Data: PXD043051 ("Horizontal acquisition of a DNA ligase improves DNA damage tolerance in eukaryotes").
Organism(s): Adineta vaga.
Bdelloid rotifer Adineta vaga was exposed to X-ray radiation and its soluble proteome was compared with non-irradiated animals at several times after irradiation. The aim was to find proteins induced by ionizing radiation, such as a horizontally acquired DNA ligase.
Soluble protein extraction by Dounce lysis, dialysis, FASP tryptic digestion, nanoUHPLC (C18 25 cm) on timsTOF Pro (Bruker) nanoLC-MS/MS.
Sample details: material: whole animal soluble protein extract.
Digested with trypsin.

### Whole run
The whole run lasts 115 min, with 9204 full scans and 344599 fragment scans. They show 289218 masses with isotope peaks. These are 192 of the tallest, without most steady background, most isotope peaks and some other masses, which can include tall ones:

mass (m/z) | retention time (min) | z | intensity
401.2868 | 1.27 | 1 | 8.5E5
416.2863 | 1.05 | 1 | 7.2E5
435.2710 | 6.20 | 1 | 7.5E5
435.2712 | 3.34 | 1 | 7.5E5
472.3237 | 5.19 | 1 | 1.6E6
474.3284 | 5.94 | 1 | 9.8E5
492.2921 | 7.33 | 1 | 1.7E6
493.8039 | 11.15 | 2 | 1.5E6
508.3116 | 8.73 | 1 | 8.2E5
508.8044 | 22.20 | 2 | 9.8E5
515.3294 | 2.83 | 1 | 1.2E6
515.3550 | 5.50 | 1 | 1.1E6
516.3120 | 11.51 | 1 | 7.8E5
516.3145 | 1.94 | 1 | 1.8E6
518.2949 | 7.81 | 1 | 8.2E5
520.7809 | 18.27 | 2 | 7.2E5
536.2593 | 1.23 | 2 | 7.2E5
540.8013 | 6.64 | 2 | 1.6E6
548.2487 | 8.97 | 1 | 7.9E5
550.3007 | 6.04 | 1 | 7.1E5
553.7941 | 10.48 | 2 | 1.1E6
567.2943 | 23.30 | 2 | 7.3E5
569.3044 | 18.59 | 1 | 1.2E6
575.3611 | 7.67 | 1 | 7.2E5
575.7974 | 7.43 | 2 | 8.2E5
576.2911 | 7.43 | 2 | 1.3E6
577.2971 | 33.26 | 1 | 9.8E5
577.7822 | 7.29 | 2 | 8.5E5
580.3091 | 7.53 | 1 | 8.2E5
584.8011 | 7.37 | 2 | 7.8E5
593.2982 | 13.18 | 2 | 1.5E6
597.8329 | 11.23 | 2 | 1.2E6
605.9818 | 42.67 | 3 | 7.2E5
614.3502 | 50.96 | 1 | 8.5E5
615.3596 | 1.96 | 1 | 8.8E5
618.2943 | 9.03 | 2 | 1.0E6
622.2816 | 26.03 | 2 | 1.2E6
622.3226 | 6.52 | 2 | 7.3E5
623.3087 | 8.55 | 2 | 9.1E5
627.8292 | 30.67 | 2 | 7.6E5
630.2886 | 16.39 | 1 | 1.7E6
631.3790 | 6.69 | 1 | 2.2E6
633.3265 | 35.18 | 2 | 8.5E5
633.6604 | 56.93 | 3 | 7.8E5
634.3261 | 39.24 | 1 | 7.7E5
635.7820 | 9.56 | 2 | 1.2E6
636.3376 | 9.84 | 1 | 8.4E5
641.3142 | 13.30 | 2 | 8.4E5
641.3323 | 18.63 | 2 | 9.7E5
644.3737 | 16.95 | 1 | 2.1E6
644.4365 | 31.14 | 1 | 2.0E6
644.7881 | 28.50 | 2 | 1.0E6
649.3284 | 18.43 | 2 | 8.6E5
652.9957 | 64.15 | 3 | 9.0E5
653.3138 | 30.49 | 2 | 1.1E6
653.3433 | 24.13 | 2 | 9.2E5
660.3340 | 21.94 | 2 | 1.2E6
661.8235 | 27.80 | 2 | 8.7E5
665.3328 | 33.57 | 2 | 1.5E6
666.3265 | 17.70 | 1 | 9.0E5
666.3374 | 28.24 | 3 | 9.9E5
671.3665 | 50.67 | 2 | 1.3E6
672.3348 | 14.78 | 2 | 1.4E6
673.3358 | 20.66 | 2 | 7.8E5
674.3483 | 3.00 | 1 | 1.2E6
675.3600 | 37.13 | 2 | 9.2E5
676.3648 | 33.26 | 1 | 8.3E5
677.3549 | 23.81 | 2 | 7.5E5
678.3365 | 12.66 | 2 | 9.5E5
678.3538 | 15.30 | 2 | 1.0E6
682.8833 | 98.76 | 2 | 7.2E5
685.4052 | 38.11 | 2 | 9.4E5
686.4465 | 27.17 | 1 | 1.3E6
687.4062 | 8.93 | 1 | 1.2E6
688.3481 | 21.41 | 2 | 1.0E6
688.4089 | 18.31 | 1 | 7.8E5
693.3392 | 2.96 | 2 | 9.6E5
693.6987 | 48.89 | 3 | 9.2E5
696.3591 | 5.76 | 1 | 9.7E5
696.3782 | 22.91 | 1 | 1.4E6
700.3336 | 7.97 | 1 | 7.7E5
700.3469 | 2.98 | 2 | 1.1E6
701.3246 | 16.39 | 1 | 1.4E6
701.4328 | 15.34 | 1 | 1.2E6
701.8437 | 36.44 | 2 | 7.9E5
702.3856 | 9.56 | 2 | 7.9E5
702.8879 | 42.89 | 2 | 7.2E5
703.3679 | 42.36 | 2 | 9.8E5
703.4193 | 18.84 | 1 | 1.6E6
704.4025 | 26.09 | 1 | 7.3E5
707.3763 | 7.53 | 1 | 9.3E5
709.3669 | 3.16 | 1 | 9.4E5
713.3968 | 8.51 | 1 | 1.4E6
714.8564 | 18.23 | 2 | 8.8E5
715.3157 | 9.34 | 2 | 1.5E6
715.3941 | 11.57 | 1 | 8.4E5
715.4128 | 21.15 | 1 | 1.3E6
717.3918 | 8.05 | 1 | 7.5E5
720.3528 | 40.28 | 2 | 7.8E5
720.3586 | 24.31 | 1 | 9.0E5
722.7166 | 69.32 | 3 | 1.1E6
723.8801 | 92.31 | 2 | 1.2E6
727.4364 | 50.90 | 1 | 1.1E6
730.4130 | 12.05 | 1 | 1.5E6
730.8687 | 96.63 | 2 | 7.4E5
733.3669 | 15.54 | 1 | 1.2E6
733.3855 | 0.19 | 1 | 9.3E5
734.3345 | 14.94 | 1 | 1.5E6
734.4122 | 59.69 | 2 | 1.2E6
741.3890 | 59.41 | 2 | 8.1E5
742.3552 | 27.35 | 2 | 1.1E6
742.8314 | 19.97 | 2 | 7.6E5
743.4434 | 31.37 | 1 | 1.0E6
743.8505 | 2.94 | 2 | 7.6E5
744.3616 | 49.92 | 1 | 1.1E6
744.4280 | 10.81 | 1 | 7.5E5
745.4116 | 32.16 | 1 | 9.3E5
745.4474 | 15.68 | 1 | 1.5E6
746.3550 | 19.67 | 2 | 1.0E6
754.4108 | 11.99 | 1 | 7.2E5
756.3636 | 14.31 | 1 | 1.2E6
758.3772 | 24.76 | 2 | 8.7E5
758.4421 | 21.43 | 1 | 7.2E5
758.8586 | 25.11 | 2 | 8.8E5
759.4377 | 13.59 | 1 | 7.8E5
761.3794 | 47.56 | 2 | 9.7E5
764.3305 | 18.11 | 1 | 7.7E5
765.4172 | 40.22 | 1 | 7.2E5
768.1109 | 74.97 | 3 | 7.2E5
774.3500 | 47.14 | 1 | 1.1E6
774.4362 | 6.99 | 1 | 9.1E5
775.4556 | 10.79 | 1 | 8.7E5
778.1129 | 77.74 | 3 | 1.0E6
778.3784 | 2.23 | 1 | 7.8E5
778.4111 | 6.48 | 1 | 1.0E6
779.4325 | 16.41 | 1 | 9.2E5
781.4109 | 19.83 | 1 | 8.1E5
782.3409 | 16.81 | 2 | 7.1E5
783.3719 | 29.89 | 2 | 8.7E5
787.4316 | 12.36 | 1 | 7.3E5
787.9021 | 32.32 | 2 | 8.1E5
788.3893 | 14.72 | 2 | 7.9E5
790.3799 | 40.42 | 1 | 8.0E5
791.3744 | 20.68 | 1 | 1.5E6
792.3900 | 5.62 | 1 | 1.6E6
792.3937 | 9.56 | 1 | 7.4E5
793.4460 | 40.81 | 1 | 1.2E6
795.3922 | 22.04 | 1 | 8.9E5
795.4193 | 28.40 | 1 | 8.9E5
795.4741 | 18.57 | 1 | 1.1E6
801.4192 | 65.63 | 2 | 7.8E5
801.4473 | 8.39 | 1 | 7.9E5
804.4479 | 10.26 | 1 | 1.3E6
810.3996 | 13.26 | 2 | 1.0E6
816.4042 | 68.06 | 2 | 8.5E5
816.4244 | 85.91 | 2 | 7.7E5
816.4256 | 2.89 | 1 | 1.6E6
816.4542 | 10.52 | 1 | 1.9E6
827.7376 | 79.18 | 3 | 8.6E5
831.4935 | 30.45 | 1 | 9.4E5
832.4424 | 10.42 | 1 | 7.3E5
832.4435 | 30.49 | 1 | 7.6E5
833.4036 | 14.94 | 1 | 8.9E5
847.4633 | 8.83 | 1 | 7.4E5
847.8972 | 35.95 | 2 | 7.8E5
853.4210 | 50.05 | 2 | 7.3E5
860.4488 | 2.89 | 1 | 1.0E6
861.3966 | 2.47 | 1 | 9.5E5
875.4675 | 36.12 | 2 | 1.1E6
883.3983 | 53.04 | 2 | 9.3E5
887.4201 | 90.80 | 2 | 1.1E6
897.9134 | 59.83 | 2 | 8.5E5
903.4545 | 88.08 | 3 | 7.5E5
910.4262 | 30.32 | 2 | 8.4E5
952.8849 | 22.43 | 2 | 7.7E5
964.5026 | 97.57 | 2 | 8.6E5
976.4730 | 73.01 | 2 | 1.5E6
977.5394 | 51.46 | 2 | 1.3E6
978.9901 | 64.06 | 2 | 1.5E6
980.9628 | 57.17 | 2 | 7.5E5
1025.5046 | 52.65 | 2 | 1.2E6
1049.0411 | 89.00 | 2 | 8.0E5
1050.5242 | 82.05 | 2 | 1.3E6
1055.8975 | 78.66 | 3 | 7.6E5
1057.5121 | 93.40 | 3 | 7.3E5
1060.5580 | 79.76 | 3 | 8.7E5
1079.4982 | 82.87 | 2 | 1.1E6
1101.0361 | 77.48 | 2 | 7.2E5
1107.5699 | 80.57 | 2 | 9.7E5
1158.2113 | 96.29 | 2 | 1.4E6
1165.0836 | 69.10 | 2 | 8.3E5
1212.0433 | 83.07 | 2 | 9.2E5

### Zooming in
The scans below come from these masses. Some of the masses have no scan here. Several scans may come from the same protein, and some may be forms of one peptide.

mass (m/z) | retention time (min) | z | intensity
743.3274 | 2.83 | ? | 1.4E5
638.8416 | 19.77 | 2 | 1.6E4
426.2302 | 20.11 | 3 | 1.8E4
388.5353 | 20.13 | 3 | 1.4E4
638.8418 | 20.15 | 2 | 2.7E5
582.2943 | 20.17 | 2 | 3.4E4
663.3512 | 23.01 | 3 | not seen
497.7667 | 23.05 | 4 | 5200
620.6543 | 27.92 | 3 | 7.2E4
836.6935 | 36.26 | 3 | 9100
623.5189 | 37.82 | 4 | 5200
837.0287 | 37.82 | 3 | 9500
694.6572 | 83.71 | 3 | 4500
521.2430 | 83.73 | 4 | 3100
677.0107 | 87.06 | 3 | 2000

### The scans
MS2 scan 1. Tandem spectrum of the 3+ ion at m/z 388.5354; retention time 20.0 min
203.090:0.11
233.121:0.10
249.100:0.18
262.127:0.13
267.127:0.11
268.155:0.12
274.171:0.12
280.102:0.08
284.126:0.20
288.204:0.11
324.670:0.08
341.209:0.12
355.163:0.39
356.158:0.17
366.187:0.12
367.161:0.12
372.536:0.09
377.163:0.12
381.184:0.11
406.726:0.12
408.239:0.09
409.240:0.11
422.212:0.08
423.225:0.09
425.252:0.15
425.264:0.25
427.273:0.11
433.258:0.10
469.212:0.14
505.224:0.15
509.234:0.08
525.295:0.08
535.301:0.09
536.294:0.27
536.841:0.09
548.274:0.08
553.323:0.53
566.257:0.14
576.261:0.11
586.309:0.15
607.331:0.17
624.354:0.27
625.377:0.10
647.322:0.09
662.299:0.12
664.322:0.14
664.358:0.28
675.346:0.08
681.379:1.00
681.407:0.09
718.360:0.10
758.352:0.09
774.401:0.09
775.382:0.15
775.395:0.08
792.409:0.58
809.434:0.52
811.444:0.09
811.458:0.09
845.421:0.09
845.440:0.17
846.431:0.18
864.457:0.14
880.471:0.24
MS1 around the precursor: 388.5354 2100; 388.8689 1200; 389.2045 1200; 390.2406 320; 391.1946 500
Sequence: PDAAQGAQHIR
Assignment confidence: 99%
What each peak is: 288.204 y2, 425.264 y3, 553.323 y4, 624.354 y5, 681.379 y6, 809.434 y7, 880.471 y8, 284.126 b3, 355.163 b4, 408.239 y3-NH3, 536.294 y4-NH3, 607.331 y5-NH3, 664.358 y6-NH3, 792.409 y7-NH3

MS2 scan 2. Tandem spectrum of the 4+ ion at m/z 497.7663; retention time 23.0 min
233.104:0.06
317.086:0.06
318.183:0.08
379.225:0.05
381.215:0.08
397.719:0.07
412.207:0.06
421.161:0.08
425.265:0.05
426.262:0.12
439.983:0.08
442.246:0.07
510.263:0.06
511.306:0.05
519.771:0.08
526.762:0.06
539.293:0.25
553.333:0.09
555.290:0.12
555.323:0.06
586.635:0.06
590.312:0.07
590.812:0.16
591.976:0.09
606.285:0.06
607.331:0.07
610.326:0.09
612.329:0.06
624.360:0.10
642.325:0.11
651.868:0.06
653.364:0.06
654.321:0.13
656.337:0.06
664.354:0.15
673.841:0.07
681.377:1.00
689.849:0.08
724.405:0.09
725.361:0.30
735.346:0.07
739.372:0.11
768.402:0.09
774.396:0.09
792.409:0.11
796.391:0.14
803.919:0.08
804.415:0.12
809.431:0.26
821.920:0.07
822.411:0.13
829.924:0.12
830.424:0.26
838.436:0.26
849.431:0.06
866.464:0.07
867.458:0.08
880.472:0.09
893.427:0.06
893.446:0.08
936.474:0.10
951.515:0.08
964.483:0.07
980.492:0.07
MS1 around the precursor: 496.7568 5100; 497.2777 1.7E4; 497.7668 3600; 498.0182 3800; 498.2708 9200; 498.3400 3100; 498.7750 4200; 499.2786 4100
Relative to scan 1, this peptide measures about 824.45 Da heavier. Recurring here: scan 1's y3, y5, y6, y7 and y8.
Sequence: KSPADGRLPDAAQGAQHIR
Assignment confidence: 90%
What each peak is: 425.265 y3, 624.360 y5, 681.377 y6, 809.431 y7, 880.472 y8, 951.515 y9, 838.436 y16++, 590.312 b12++, 607.331 y5-NH3, 664.354 y6-NH3, 792.409 y7-NH3, 829.924 y16-NH3++, 510.263 b10-H2O++, 673.841 b14-H2O++

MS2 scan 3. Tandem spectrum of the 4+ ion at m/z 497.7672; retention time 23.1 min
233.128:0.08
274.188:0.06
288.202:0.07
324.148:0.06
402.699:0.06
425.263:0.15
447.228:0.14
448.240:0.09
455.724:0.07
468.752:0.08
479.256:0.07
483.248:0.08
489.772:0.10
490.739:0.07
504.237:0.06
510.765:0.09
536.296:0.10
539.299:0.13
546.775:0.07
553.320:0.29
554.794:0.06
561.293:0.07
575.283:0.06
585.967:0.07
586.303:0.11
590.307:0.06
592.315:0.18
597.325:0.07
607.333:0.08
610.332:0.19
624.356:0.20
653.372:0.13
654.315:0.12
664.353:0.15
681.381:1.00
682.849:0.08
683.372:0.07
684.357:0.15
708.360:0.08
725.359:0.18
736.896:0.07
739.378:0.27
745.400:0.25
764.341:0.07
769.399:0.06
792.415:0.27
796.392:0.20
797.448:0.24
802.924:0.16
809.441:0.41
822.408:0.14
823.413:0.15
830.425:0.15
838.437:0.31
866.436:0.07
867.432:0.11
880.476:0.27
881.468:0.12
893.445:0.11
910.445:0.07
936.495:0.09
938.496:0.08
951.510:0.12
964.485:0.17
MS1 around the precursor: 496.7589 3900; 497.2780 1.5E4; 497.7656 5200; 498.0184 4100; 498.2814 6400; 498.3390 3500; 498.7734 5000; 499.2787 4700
The same precursor as scan 2 and at about the same time. The peaks in common include scan 2's b12++, y3, y5, y6, y7, y8, y9 and y16++.
Sequence: KSPADGRLPDAAQGAQHIR
Assignment confidence: 99%
What each peak is: 288.202 y2, 425.263 y3, 553.320 y4, 624.356 y5, 681.381 y6, 809.441 y7, 880.476 y8, 951.510 y9, 745.400 y14++, 802.924 y15++, 838.437 y16++, 554.794 b11++, 590.307 b12++, 682.849 b14++, 479.256 b15+++, 536.296 y4-NH3, 607.333 y5-NH3, 664.353 y6-NH3, 792.415 y7-NH3, 736.896 y14-NH3++, 510.765 b10-NH3++, 610.332 PADGRL internal

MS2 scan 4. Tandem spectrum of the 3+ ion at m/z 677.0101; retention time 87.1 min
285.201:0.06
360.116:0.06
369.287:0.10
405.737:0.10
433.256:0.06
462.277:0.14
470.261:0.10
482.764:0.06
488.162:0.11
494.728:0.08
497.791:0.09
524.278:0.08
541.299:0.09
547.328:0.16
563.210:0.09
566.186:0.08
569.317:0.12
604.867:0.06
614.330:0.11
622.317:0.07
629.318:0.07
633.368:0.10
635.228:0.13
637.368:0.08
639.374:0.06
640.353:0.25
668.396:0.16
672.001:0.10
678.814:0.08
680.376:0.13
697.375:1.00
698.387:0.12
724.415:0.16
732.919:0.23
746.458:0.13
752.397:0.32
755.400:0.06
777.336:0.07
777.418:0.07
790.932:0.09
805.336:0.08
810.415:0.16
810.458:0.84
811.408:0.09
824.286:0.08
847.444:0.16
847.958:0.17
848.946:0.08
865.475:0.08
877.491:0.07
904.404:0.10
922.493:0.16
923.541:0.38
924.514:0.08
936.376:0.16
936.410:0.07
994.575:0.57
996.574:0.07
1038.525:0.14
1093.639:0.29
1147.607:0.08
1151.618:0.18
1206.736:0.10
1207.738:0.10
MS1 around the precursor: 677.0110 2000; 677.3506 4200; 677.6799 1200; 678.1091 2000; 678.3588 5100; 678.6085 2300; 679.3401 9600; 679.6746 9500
Sequence: MGFNDQ(+0.98)EIVALIGAHSLGR
Assignment confidence: 50%
Competing matches: MGFN(+0.98)DQEIVALIGAHSLGR, probability 45%
These differ only in where the modification sits.
What each peak is, taking the likeliest candidate: 569.317 y5, 640.353 y6, 697.375 y7, 810.458 y8, 405.737 y8++, 923.541 y9, 462.277 y9++, 994.575 y10, 497.791 y10++, 1093.639 y11, 547.328 y11++, 1206.736 y12, 668.396 y13++, 732.919 y14++, 847.444 y16++, 936.376 b8, 488.162 NDQ(+0.98)E internal, 1207.738 y12 13C

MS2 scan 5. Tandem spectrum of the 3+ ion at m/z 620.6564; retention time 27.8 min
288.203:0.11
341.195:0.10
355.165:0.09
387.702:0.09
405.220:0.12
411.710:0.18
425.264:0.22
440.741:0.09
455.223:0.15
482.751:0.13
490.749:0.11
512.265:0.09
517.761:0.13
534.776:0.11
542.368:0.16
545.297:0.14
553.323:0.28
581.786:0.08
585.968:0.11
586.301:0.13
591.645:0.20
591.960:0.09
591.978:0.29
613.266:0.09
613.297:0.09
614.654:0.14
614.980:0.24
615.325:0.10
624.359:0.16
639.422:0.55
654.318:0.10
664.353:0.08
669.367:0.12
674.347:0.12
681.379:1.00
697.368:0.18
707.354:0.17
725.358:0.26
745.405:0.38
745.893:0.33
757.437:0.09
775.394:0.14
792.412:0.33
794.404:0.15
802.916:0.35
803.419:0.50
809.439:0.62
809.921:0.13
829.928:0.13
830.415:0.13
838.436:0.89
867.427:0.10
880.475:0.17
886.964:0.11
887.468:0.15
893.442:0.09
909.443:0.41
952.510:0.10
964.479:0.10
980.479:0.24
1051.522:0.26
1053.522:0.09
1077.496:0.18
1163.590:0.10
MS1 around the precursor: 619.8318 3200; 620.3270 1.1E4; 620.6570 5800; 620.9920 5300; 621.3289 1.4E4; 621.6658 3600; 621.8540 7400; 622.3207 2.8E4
Compared with scan 2, the neutral mass is about 128.09 Da lighter. Shared peaks include that scan's y3, y5, y6, y7, y8 and y16++.
Sequence: SPADGRLPDAAQGAQHIR
Assignment confidence: 99%
What each peak is: 288.203 y2, 425.264 y3, 553.323 y4, 624.359 y5, 681.379 y6, 341.195 y6++, 809.439 y7, 405.220 y7++, 880.475 y8, 440.741 y8++, 1163.590 y11, 745.405 y14++, 802.916 y15++, 838.436 y16++, 886.964 y17++, 591.645 y17+++, 697.368 b7, 909.443 b9, 455.223 b9++, 980.479 b10, 490.749 b10++, 1051.522 b11, 654.318 b14++, 664.353 y6-NH3, 792.412 y7-NH3, 829.928 y16-NH3++, 581.786 b12-NH3++, 669.367 a7, 614.654 precursor-H2O+++, 614.980 precursor-NH3+++, 355.165 PDAA internal, 591.978 y17+++ 13C, 803.419 y15++ 13C, 887.468 y17++ 13C

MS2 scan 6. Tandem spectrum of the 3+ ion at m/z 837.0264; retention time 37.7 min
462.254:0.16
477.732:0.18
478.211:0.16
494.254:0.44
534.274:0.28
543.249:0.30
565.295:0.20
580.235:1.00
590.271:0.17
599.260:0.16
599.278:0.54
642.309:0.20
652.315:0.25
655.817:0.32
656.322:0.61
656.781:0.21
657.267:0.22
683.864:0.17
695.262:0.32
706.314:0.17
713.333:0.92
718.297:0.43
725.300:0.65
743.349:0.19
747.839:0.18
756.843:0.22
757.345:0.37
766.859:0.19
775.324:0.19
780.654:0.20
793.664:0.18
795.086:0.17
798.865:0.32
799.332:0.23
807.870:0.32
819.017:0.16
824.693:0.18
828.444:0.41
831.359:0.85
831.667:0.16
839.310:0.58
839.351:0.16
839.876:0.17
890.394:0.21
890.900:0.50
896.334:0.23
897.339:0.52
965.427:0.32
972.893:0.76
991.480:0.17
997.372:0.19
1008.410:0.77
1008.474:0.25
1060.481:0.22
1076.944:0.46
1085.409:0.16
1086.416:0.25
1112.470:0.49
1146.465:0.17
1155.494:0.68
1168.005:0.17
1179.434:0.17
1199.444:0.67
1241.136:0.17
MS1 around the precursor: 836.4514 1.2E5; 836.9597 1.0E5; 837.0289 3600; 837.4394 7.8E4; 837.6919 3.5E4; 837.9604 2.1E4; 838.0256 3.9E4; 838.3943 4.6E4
Sequence: LGWHASGTYSHIDSTGGSN(+0.98)GGC(+57.02)MR
Assignment confidence: 50%
Competing matches: LGWHASGTYSHLDSTGGSN(+0.98)GGC(+57.02)MR, probability 50%
Mass alone cannot separate the I and L versions.
What each peak is, taking the likeliest candidate: 580.235 y5, 695.262 y6, 839.310 y8, 896.334 y9, 997.372 y10, 1199.444 y12, 725.300 y14++, 972.893 y19++, 1008.410 y20++, 1076.944 y21++, 718.297 y21+++, 799.332 y23+++, 494.254 b4, 565.295 b5, 652.315 b6, 1060.481 b10, 599.278 b11++, 655.817 b12++, 713.333 b13++, 756.843 b14++, 965.427 b19++, 590.271 b11-H2O++, 747.839 b14-H2O++, 831.359 precursor-NH3+++, 757.345 b14++ 13C

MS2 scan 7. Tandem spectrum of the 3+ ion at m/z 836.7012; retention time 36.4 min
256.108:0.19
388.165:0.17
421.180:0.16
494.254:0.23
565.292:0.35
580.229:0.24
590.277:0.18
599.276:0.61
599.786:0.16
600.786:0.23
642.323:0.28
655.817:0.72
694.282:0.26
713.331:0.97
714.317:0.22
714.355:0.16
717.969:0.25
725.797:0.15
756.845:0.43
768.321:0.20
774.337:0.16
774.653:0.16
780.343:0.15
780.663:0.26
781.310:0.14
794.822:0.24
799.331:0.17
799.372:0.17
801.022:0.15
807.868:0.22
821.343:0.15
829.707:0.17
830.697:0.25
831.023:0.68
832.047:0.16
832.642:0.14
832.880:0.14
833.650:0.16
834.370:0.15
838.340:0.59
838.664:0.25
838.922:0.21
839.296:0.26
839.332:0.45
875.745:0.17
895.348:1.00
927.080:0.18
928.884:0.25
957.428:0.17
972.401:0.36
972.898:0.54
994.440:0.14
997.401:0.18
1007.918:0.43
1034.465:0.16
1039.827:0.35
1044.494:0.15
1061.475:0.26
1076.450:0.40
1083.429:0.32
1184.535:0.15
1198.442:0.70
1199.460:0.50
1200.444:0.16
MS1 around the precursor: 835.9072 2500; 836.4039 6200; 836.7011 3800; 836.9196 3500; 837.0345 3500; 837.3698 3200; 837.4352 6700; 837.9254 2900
Sequence: LGWHASGTYSHIDSTGGSNGGC(+57.02)MR
Assignment confidence: 50%
Competing matches: LGWHASGTYSHLDSTGGSNGGC(+57.02)MR, probability 50%
Mass alone cannot separate the I and L versions.
What each peak is, taking the likeliest candidate: 580.229 y5, 694.282 y6, 781.310 y7, 838.340 y8, 895.348 y9, 1083.429 y11, 1198.442 y12, 768.321 y15++, 928.884 y18++, 972.401 y19++, 1007.918 y20++, 1076.450 y21++, 717.969 y21+++, 494.254 b4, 565.292 b5, 599.276 b11++, 655.817 b12++, 713.331 b13++, 756.845 b14++, 590.277 b11-H2O++, 830.697 precursor-H2O+++, 831.023 precursor-NH3+++, 972.898 y19++ 13C

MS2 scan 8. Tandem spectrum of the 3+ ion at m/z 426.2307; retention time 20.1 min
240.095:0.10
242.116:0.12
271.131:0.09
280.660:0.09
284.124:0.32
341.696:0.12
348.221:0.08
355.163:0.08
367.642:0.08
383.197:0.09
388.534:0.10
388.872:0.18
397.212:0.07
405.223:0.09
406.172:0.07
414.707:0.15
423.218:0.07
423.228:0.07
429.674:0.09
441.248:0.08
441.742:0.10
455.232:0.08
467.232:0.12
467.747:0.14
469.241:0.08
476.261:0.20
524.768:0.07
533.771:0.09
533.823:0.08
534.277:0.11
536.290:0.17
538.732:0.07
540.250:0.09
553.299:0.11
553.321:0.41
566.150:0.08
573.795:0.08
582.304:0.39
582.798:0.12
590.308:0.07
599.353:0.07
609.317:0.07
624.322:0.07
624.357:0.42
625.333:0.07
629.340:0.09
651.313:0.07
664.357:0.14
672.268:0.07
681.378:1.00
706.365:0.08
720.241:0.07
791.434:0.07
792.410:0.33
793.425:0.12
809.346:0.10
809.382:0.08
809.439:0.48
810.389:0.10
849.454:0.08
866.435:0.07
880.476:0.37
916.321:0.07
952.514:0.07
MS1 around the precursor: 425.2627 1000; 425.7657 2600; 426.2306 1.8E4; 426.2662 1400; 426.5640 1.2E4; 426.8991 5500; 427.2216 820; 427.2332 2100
Against scan 1, the neutral mass is about 113.09 Da heavier. The two peak together, so the shorter may have broken off the longer in the ion source. Recurring here: that scan's y4, y5, y6, y7 and y8. Shifted by that mass: that scan's b3 to 397.212 (b4 here).
Sequence: LPDAAQGAQHIR
Assignment confidence: 99%
What each peak is: 553.321 y4, 624.357 y5, 681.378 y6, 809.439 y7, 405.223 y7++, 880.476 y8, 476.261 y9++, 533.771 y10++, 582.304 y11++, 388.534 y11+++, 397.212 b4, 536.290 y4-NH3, 664.357 y6-NH3, 792.410 y7-NH3, 467.747 y9-NH3++, 524.768 y10-H2O++, 573.795 y11-NH3++, 284.124 PDA internal, 355.163 PDAA internal, 534.277 y10++ 13C

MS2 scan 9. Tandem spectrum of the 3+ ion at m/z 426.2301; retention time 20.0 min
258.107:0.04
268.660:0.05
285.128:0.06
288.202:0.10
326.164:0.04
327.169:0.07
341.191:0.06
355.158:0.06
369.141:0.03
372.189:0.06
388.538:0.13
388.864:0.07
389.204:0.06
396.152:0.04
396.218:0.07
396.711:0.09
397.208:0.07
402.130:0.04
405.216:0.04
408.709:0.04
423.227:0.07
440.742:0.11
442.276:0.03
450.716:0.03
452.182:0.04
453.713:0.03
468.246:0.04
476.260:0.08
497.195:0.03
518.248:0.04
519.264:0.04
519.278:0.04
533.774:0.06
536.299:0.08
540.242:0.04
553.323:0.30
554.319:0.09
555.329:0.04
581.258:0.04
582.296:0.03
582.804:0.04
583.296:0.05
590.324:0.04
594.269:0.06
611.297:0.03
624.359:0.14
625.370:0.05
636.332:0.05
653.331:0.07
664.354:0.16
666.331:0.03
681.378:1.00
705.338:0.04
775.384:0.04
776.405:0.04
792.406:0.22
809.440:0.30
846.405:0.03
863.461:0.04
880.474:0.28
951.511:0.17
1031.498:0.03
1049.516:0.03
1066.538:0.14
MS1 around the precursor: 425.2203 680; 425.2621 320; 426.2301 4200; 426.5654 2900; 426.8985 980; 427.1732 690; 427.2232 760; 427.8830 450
Same precursor as scan 8 and at about the same time. Shared peaks include that scan's y6, y7, y7++, y8, y9++, y10++, y11++ and y11+++.
Sequence: LPDAAQGAQHIR
Assignment confidence: 99%
What each peak is: 288.202 y2, 553.323 y4, 624.359 y5, 681.378 y6, 341.191 y6++, 809.440 y7, 405.216 y7++, 880.474 y8, 440.742 y8++, 951.511 y9, 476.260 y9++, 1066.538 y10, 533.774 y10++, 582.296 y11++, 388.538 y11+++, 397.208 b4, 468.246 b5, 653.331 b7, 536.299 y4-NH3, 664.354 y6-NH3, 792.406 y7-NH3, 396.711 y7-NH3++, 863.461 y8-NH3, 1049.516 y10-NH3, 258.107 DAA internal, 355.158 PDAA internal, 540.242 PDAAQG internal

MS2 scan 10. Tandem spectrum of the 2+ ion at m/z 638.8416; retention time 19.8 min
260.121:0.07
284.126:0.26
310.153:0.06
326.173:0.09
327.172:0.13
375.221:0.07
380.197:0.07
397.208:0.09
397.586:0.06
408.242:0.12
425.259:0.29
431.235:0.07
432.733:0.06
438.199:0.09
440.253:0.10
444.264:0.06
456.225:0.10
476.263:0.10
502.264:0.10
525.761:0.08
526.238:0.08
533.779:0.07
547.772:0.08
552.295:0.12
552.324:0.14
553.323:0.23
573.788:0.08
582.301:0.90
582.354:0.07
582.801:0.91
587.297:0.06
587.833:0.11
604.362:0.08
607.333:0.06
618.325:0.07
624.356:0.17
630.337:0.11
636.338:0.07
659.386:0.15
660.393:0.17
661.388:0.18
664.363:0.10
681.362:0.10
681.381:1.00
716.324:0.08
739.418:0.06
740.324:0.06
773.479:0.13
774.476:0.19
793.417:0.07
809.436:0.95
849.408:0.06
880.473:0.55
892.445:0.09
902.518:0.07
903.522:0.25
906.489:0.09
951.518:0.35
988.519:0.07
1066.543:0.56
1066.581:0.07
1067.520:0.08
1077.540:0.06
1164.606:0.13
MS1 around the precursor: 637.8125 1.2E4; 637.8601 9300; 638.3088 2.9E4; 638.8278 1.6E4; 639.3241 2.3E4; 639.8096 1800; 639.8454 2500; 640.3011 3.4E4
Same neutral mass as scan 9, at another charge and at about the same time. The peaks in common include that scan's y6, y7, y8, y9, y9++, y10, y10++ and y11++.
Sequence: LPDAAQGAQHIR
Assignment confidence: 99%
What each peak is: 425.259 y3, 553.323 y4, 624.356 y5, 681.381 y6, 809.436 y7, 880.473 y8, 951.518 y9, 476.263 y9++, 1066.543 y10, 533.779 y10++, 582.301 y11++, 326.173 b3, 397.208 b4, 408.242 y3-NH3, 607.333 y5-NH3, 664.363 y6-NH3, 573.788 y11-NH3++, 630.337 precursor-NH3++, 284.126 PDA internal, 582.801 y11++ 13C

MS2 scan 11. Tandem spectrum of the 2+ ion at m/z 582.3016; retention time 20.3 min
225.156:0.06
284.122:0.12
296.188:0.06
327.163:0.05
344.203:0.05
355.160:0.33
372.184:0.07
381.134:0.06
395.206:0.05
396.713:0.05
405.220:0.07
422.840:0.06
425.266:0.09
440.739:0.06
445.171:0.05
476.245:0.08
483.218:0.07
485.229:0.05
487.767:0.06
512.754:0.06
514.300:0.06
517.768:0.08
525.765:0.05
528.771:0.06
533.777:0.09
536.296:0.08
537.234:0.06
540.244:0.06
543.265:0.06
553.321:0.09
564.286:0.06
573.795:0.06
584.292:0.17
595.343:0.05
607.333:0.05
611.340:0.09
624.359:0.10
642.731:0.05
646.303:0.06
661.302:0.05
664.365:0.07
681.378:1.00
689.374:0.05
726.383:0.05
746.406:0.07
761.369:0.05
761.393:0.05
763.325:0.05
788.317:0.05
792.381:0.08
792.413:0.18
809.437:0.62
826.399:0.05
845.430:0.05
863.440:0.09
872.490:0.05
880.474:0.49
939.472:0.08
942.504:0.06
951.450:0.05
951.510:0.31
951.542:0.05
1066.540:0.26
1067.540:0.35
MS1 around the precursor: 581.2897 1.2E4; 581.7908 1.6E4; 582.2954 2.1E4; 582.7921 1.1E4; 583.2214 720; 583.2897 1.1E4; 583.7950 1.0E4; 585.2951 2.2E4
Same neutral mass as scan 1, at another charge and at about the same time. The peaks in common include that scan's b3, b4, y3, y4, y5, y6, y7 and y8.
Sequence: PDAAQGAQHIR
Assignment confidence: 99%
What each peak is: 425.266 y3, 553.321 y4, 624.359 y5, 681.378 y6, 809.437 y7, 405.220 y7++, 880.474 y8, 440.739 y8++, 951.510 y9, 1066.540 y10, 533.777 y10++, 284.122 b3, 355.160 b4, 483.218 b5, 540.244 b6, 536.296 y4-NH3, 607.333 y5-NH3, 664.365 y6-NH3, 792.413 y7-NH3, 396.713 y7-NH3++, 863.440 y8-NH3, 573.795 precursor-NH3++

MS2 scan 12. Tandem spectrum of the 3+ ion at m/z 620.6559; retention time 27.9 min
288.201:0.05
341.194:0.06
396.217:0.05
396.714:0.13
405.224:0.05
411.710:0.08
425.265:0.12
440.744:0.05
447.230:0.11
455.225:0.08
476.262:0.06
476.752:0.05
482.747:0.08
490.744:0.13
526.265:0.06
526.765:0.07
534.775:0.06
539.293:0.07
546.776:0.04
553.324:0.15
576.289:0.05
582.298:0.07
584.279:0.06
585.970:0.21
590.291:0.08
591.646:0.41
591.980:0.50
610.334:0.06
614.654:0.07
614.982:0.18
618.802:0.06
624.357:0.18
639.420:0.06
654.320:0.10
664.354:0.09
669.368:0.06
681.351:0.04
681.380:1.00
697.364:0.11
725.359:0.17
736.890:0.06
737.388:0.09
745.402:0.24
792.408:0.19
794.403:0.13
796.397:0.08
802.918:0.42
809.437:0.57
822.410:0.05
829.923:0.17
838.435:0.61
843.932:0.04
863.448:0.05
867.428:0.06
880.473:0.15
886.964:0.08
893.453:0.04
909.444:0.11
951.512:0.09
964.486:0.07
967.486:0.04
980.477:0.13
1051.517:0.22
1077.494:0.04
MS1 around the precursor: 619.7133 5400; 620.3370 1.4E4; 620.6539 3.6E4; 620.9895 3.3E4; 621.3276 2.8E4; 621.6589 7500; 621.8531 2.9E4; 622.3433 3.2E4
Same precursor as scan 5 and at about the same time. The peaks in common include that scan's y7++, y8, y8++, y14++, y15++, y16++, y17++ and y17+++.
Sequence: SPADGRLPDAAQGAQHIR
Assignment confidence: 99%
What each peak is: 288.201 y2, 425.265 y3, 553.324 y4, 624.357 y5, 681.380 y6, 341.194 y6++, 809.437 y7, 405.224 y7++, 880.473 y8, 440.744 y8++, 951.512 y9, 476.262 y9++, 582.298 y11++, 745.402 y14++, 802.918 y15++, 838.435 y16++, 886.964 y17++, 591.646 y17+++, 584.279 b6, 697.364 b7, 909.444 b9, 455.225 b9++, 980.477 b10, 490.744 b10++, 1051.517 b11, 526.265 b11++, 590.291 b12++, 618.802 b13++, 654.320 b14++, 664.354 y6-NH3, 792.408 y7-NH3, 396.714 y7-NH3++, 863.448 y8-NH3, 736.890 y14-NH3++, 829.923 y16-NH3++, 669.368 a7, 614.654 precursor-H2O+++, 614.982 precursor-NH3+++, 610.334 PADGRL internal, 526.765 b11++ 13C, 591.980 y17+++ 13C, 737.388 y14-NH3++ 13C

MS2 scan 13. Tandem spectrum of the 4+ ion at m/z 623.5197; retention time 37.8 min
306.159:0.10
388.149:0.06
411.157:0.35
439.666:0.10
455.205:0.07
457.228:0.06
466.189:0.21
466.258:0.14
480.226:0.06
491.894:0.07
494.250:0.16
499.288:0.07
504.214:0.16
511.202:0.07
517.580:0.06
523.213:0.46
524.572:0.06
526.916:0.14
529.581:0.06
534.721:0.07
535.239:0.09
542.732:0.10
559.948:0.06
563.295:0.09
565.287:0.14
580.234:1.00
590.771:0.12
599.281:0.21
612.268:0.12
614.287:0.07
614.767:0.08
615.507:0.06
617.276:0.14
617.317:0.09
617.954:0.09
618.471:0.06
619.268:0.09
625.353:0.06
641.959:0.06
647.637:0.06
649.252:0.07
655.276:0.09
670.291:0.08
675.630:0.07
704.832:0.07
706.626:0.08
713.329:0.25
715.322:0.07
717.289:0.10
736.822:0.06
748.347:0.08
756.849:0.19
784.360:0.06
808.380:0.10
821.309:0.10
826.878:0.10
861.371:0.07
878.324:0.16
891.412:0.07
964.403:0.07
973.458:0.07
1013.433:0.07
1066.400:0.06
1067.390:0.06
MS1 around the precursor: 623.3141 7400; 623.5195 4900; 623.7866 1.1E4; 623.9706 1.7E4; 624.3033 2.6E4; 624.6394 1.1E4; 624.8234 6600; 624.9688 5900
Sequence: LGWHASGTYSHIDSTGGSN(-17.03)GGC(+57.02)MR
Assignment confidence: 35%
Competing matches: LGWHASGTYSHLDSTGGSN(-17.03)GGC(+57.02)MR, probability 35%; something unlisted, probability 30%
Mass alone cannot separate the I and L versions.
What each peak is, taking the likeliest candidate: 306.159 y2, 466.189 y3, 523.213 y4, 580.234 y5, 821.309 y8, 411.157 y8++, 878.324 y9, 439.666 y9++, 1066.400 y11, 494.250 b4, 565.287 b5, 973.458 b9, 599.281 b11++, 713.329 b13++, 756.849 b14++, 1013.433 b21++, 826.878 b16-H2O++, 466.258 a4, 619.268 precursor-NH3++++

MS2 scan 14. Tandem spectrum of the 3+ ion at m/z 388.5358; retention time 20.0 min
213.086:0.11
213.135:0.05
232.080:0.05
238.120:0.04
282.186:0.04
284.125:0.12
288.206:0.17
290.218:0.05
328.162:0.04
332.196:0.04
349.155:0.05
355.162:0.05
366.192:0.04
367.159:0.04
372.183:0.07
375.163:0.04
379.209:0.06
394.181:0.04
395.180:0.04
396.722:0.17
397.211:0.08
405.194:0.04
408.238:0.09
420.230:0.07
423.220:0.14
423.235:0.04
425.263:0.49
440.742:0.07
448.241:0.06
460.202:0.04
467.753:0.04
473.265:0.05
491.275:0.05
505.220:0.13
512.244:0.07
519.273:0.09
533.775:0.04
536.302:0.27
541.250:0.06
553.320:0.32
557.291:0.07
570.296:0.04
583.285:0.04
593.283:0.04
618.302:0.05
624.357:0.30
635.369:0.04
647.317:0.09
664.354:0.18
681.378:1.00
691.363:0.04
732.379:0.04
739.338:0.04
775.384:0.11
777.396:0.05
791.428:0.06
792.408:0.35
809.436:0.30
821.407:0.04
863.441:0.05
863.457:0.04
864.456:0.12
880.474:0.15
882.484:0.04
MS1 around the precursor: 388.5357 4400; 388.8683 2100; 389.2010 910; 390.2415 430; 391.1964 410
Same precursor as scan 1 and at about the same time. Recurring here: that scan's b4, y2, y3, y4, y5, y6, y7 and y8.
Sequence: PDAAQGAQHIR
Assignment confidence: 99%
What each peak is: 288.206 y2, 425.263 y3, 213.135 y3++, 553.320 y4, 624.357 y5, 681.378 y6, 809.436 y7, 880.474 y8, 440.742 y8++, 533.775 y10++, 213.086 b2, 284.125 b3, 355.162 b4, 739.338 b8, 408.238 y3-NH3, 536.302 y4-NH3, 664.354 y6-NH3, 792.408 y7-NH3, 863.441 y8-NH3, 467.753 y9-NH3++, 328.162 AAQG internal, 379.209 QHI internal, 394.181 GAQH internal

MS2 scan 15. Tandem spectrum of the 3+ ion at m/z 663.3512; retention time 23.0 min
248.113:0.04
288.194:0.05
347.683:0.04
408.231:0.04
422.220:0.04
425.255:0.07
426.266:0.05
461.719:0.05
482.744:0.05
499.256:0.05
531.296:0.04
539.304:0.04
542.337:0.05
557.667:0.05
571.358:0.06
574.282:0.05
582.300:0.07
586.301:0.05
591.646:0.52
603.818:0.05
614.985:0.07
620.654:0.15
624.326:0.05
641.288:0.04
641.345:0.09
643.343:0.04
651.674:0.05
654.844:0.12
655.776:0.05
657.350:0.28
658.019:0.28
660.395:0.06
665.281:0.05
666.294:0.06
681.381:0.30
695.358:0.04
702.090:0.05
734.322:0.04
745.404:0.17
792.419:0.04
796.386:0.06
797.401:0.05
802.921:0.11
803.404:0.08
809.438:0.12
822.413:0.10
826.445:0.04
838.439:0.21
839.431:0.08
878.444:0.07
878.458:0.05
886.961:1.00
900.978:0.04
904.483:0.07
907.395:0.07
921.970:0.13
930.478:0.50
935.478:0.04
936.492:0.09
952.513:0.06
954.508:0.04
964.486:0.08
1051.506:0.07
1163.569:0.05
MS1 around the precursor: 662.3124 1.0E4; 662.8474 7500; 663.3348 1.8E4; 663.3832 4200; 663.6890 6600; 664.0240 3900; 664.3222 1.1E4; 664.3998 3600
The same neutral mass as scan 2, at another charge and at about the same time. Recurring here: scan 2's y6, y7 and y16++.
Sequence: KSPADGRLPDAAQGAQHIR
Assignment confidence: 99%
What each peak is: 681.381 y6, 809.438 y7, 582.300 y11++, 745.404 y14++, 802.921 y15++, 838.439 y16++, 886.961 y17++, 591.646 y17+++, 930.478 y18++, 620.654 y18+++, 499.256 b5, 408.231 y3-NH3, 792.419 y7-NH3, 878.444 y17-NH3++, 921.970 y18-NH3++, 347.683 b7-H2O++, 657.350 precursor-H2O+++

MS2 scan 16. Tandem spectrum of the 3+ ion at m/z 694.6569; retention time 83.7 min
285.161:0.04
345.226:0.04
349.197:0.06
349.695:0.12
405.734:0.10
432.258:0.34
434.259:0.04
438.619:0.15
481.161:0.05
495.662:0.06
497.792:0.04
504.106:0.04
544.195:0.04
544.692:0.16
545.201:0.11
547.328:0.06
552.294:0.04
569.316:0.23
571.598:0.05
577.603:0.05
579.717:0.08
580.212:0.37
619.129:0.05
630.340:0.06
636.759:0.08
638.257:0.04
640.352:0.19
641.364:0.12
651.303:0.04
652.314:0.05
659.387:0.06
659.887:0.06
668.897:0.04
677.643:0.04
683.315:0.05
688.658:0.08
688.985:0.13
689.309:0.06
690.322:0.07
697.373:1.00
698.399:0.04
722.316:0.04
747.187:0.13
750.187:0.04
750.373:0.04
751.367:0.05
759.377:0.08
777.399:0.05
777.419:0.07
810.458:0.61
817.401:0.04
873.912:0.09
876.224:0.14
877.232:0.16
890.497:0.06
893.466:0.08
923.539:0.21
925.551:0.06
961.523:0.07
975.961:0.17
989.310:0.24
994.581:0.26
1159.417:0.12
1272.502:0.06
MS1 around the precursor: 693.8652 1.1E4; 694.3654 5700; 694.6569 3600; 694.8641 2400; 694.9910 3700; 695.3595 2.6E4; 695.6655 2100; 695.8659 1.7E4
Sequence: M(+15.99)GFNDQEIVALIGAHSLGR and a calcium ion in place of two protons (+37.947 Da), position not fixed by the fragments
Assignment confidence: 90%
What each peak is: 345.226 y3, 432.258 y4, 569.316 y5, 285.161 y5++, 640.352 y6, 697.373 y7, 349.197 y7++, 810.458 y8, 405.734 y8++, 923.539 y9, 994.581 y10, 497.792 y10++, 547.328 y11++, 552.294 y5-NH3, 659.387 y13-H2O++, 659.887 y13-NH3++, 688.658 precursor-H2O+++, 688.985 precursor-NH3+++

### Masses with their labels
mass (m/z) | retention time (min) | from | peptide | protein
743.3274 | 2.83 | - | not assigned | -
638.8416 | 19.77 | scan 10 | LPDAAQGAQHIR | Cytochrome c peroxidase, mitochondrial (A0A818L0N2)
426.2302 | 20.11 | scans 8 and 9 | LPDAAQGAQHIR | Cytochrome c peroxidase, mitochondrial (A0A818L0N2)
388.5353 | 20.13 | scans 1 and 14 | PDAAQGAQHIR | Cytochrome c peroxidase, mitochondrial (A0A818L0N2)
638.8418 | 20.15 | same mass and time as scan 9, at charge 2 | LPDAAQGAQHIR | Cytochrome c peroxidase, mitochondrial (A0A818L0N2)
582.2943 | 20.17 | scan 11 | PDAAQGAQHIR | Cytochrome c peroxidase, mitochondrial (A0A818L0N2)
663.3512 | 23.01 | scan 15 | KSPADGRLPDAAQGAQHIR | Cytochrome c peroxidase, mitochondrial (A0A818L0N2)
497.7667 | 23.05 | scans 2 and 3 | KSPADGRLPDAAQGAQHIR | Cytochrome c peroxidase, mitochondrial (A0A818L0N2)
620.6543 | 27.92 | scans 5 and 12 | SPADGRLPDAAQGAQHIR | Cytochrome c peroxidase, mitochondrial (A0A818L0N2)
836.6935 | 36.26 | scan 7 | LGWHASGTYSHIDSTGGSNGGC(+57.02)MR (I or L uncertain) | Cytochrome c peroxidase, mitochondrial (A0A818L0N2)
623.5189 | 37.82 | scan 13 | LGWHASGTYSHIDSTGGSN(-17.03)GGC(+57.02)MR (only a guess) | Cytochrome c peroxidase, mitochondrial (A0A818L0N2), if the peptide is right
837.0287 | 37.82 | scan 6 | LGWHASGTYSHIDSTGGSN(+0.98)GGC(+57.02)MR (I or L uncertain) | Cytochrome c peroxidase, mitochondrial (A0A818L0N2)
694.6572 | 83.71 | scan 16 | M(+15.99)GFNDQEIVALIGAHSLGR plus a calcium ion in place of two protons (+37.947 Da), site not determined | Cytochrome c peroxidase, mitochondrial (A0A818L0N2)
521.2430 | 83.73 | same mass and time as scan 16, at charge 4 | M(+15.99)GFNDQEIVALIGAHSLGR with a calcium ion in place of two protons (+37.947 Da) (unlocalised) | Cytochrome c peroxidase, mitochondrial (A0A818L0N2)
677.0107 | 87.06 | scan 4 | MGFNDQ(+0.98)EIVALIGAHSLGR (site uncertain) | Cytochrome c peroxidase, mitochondrial (A0A818L0N2)

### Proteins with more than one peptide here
- Scans 1, 2, 3, 4, 5, 6, 7, 8, 9, 10, 11, 12, 14, 15 and 16: 6 peptides of Cytochrome c peroxidase, mitochondrial (JYZ213_LOCUS28158, A0A818L0N2, Adineta steineri). These scans cover residues 107-130, 196-214 and 220-238 of its 356 residues. Scan 13 may belong here too.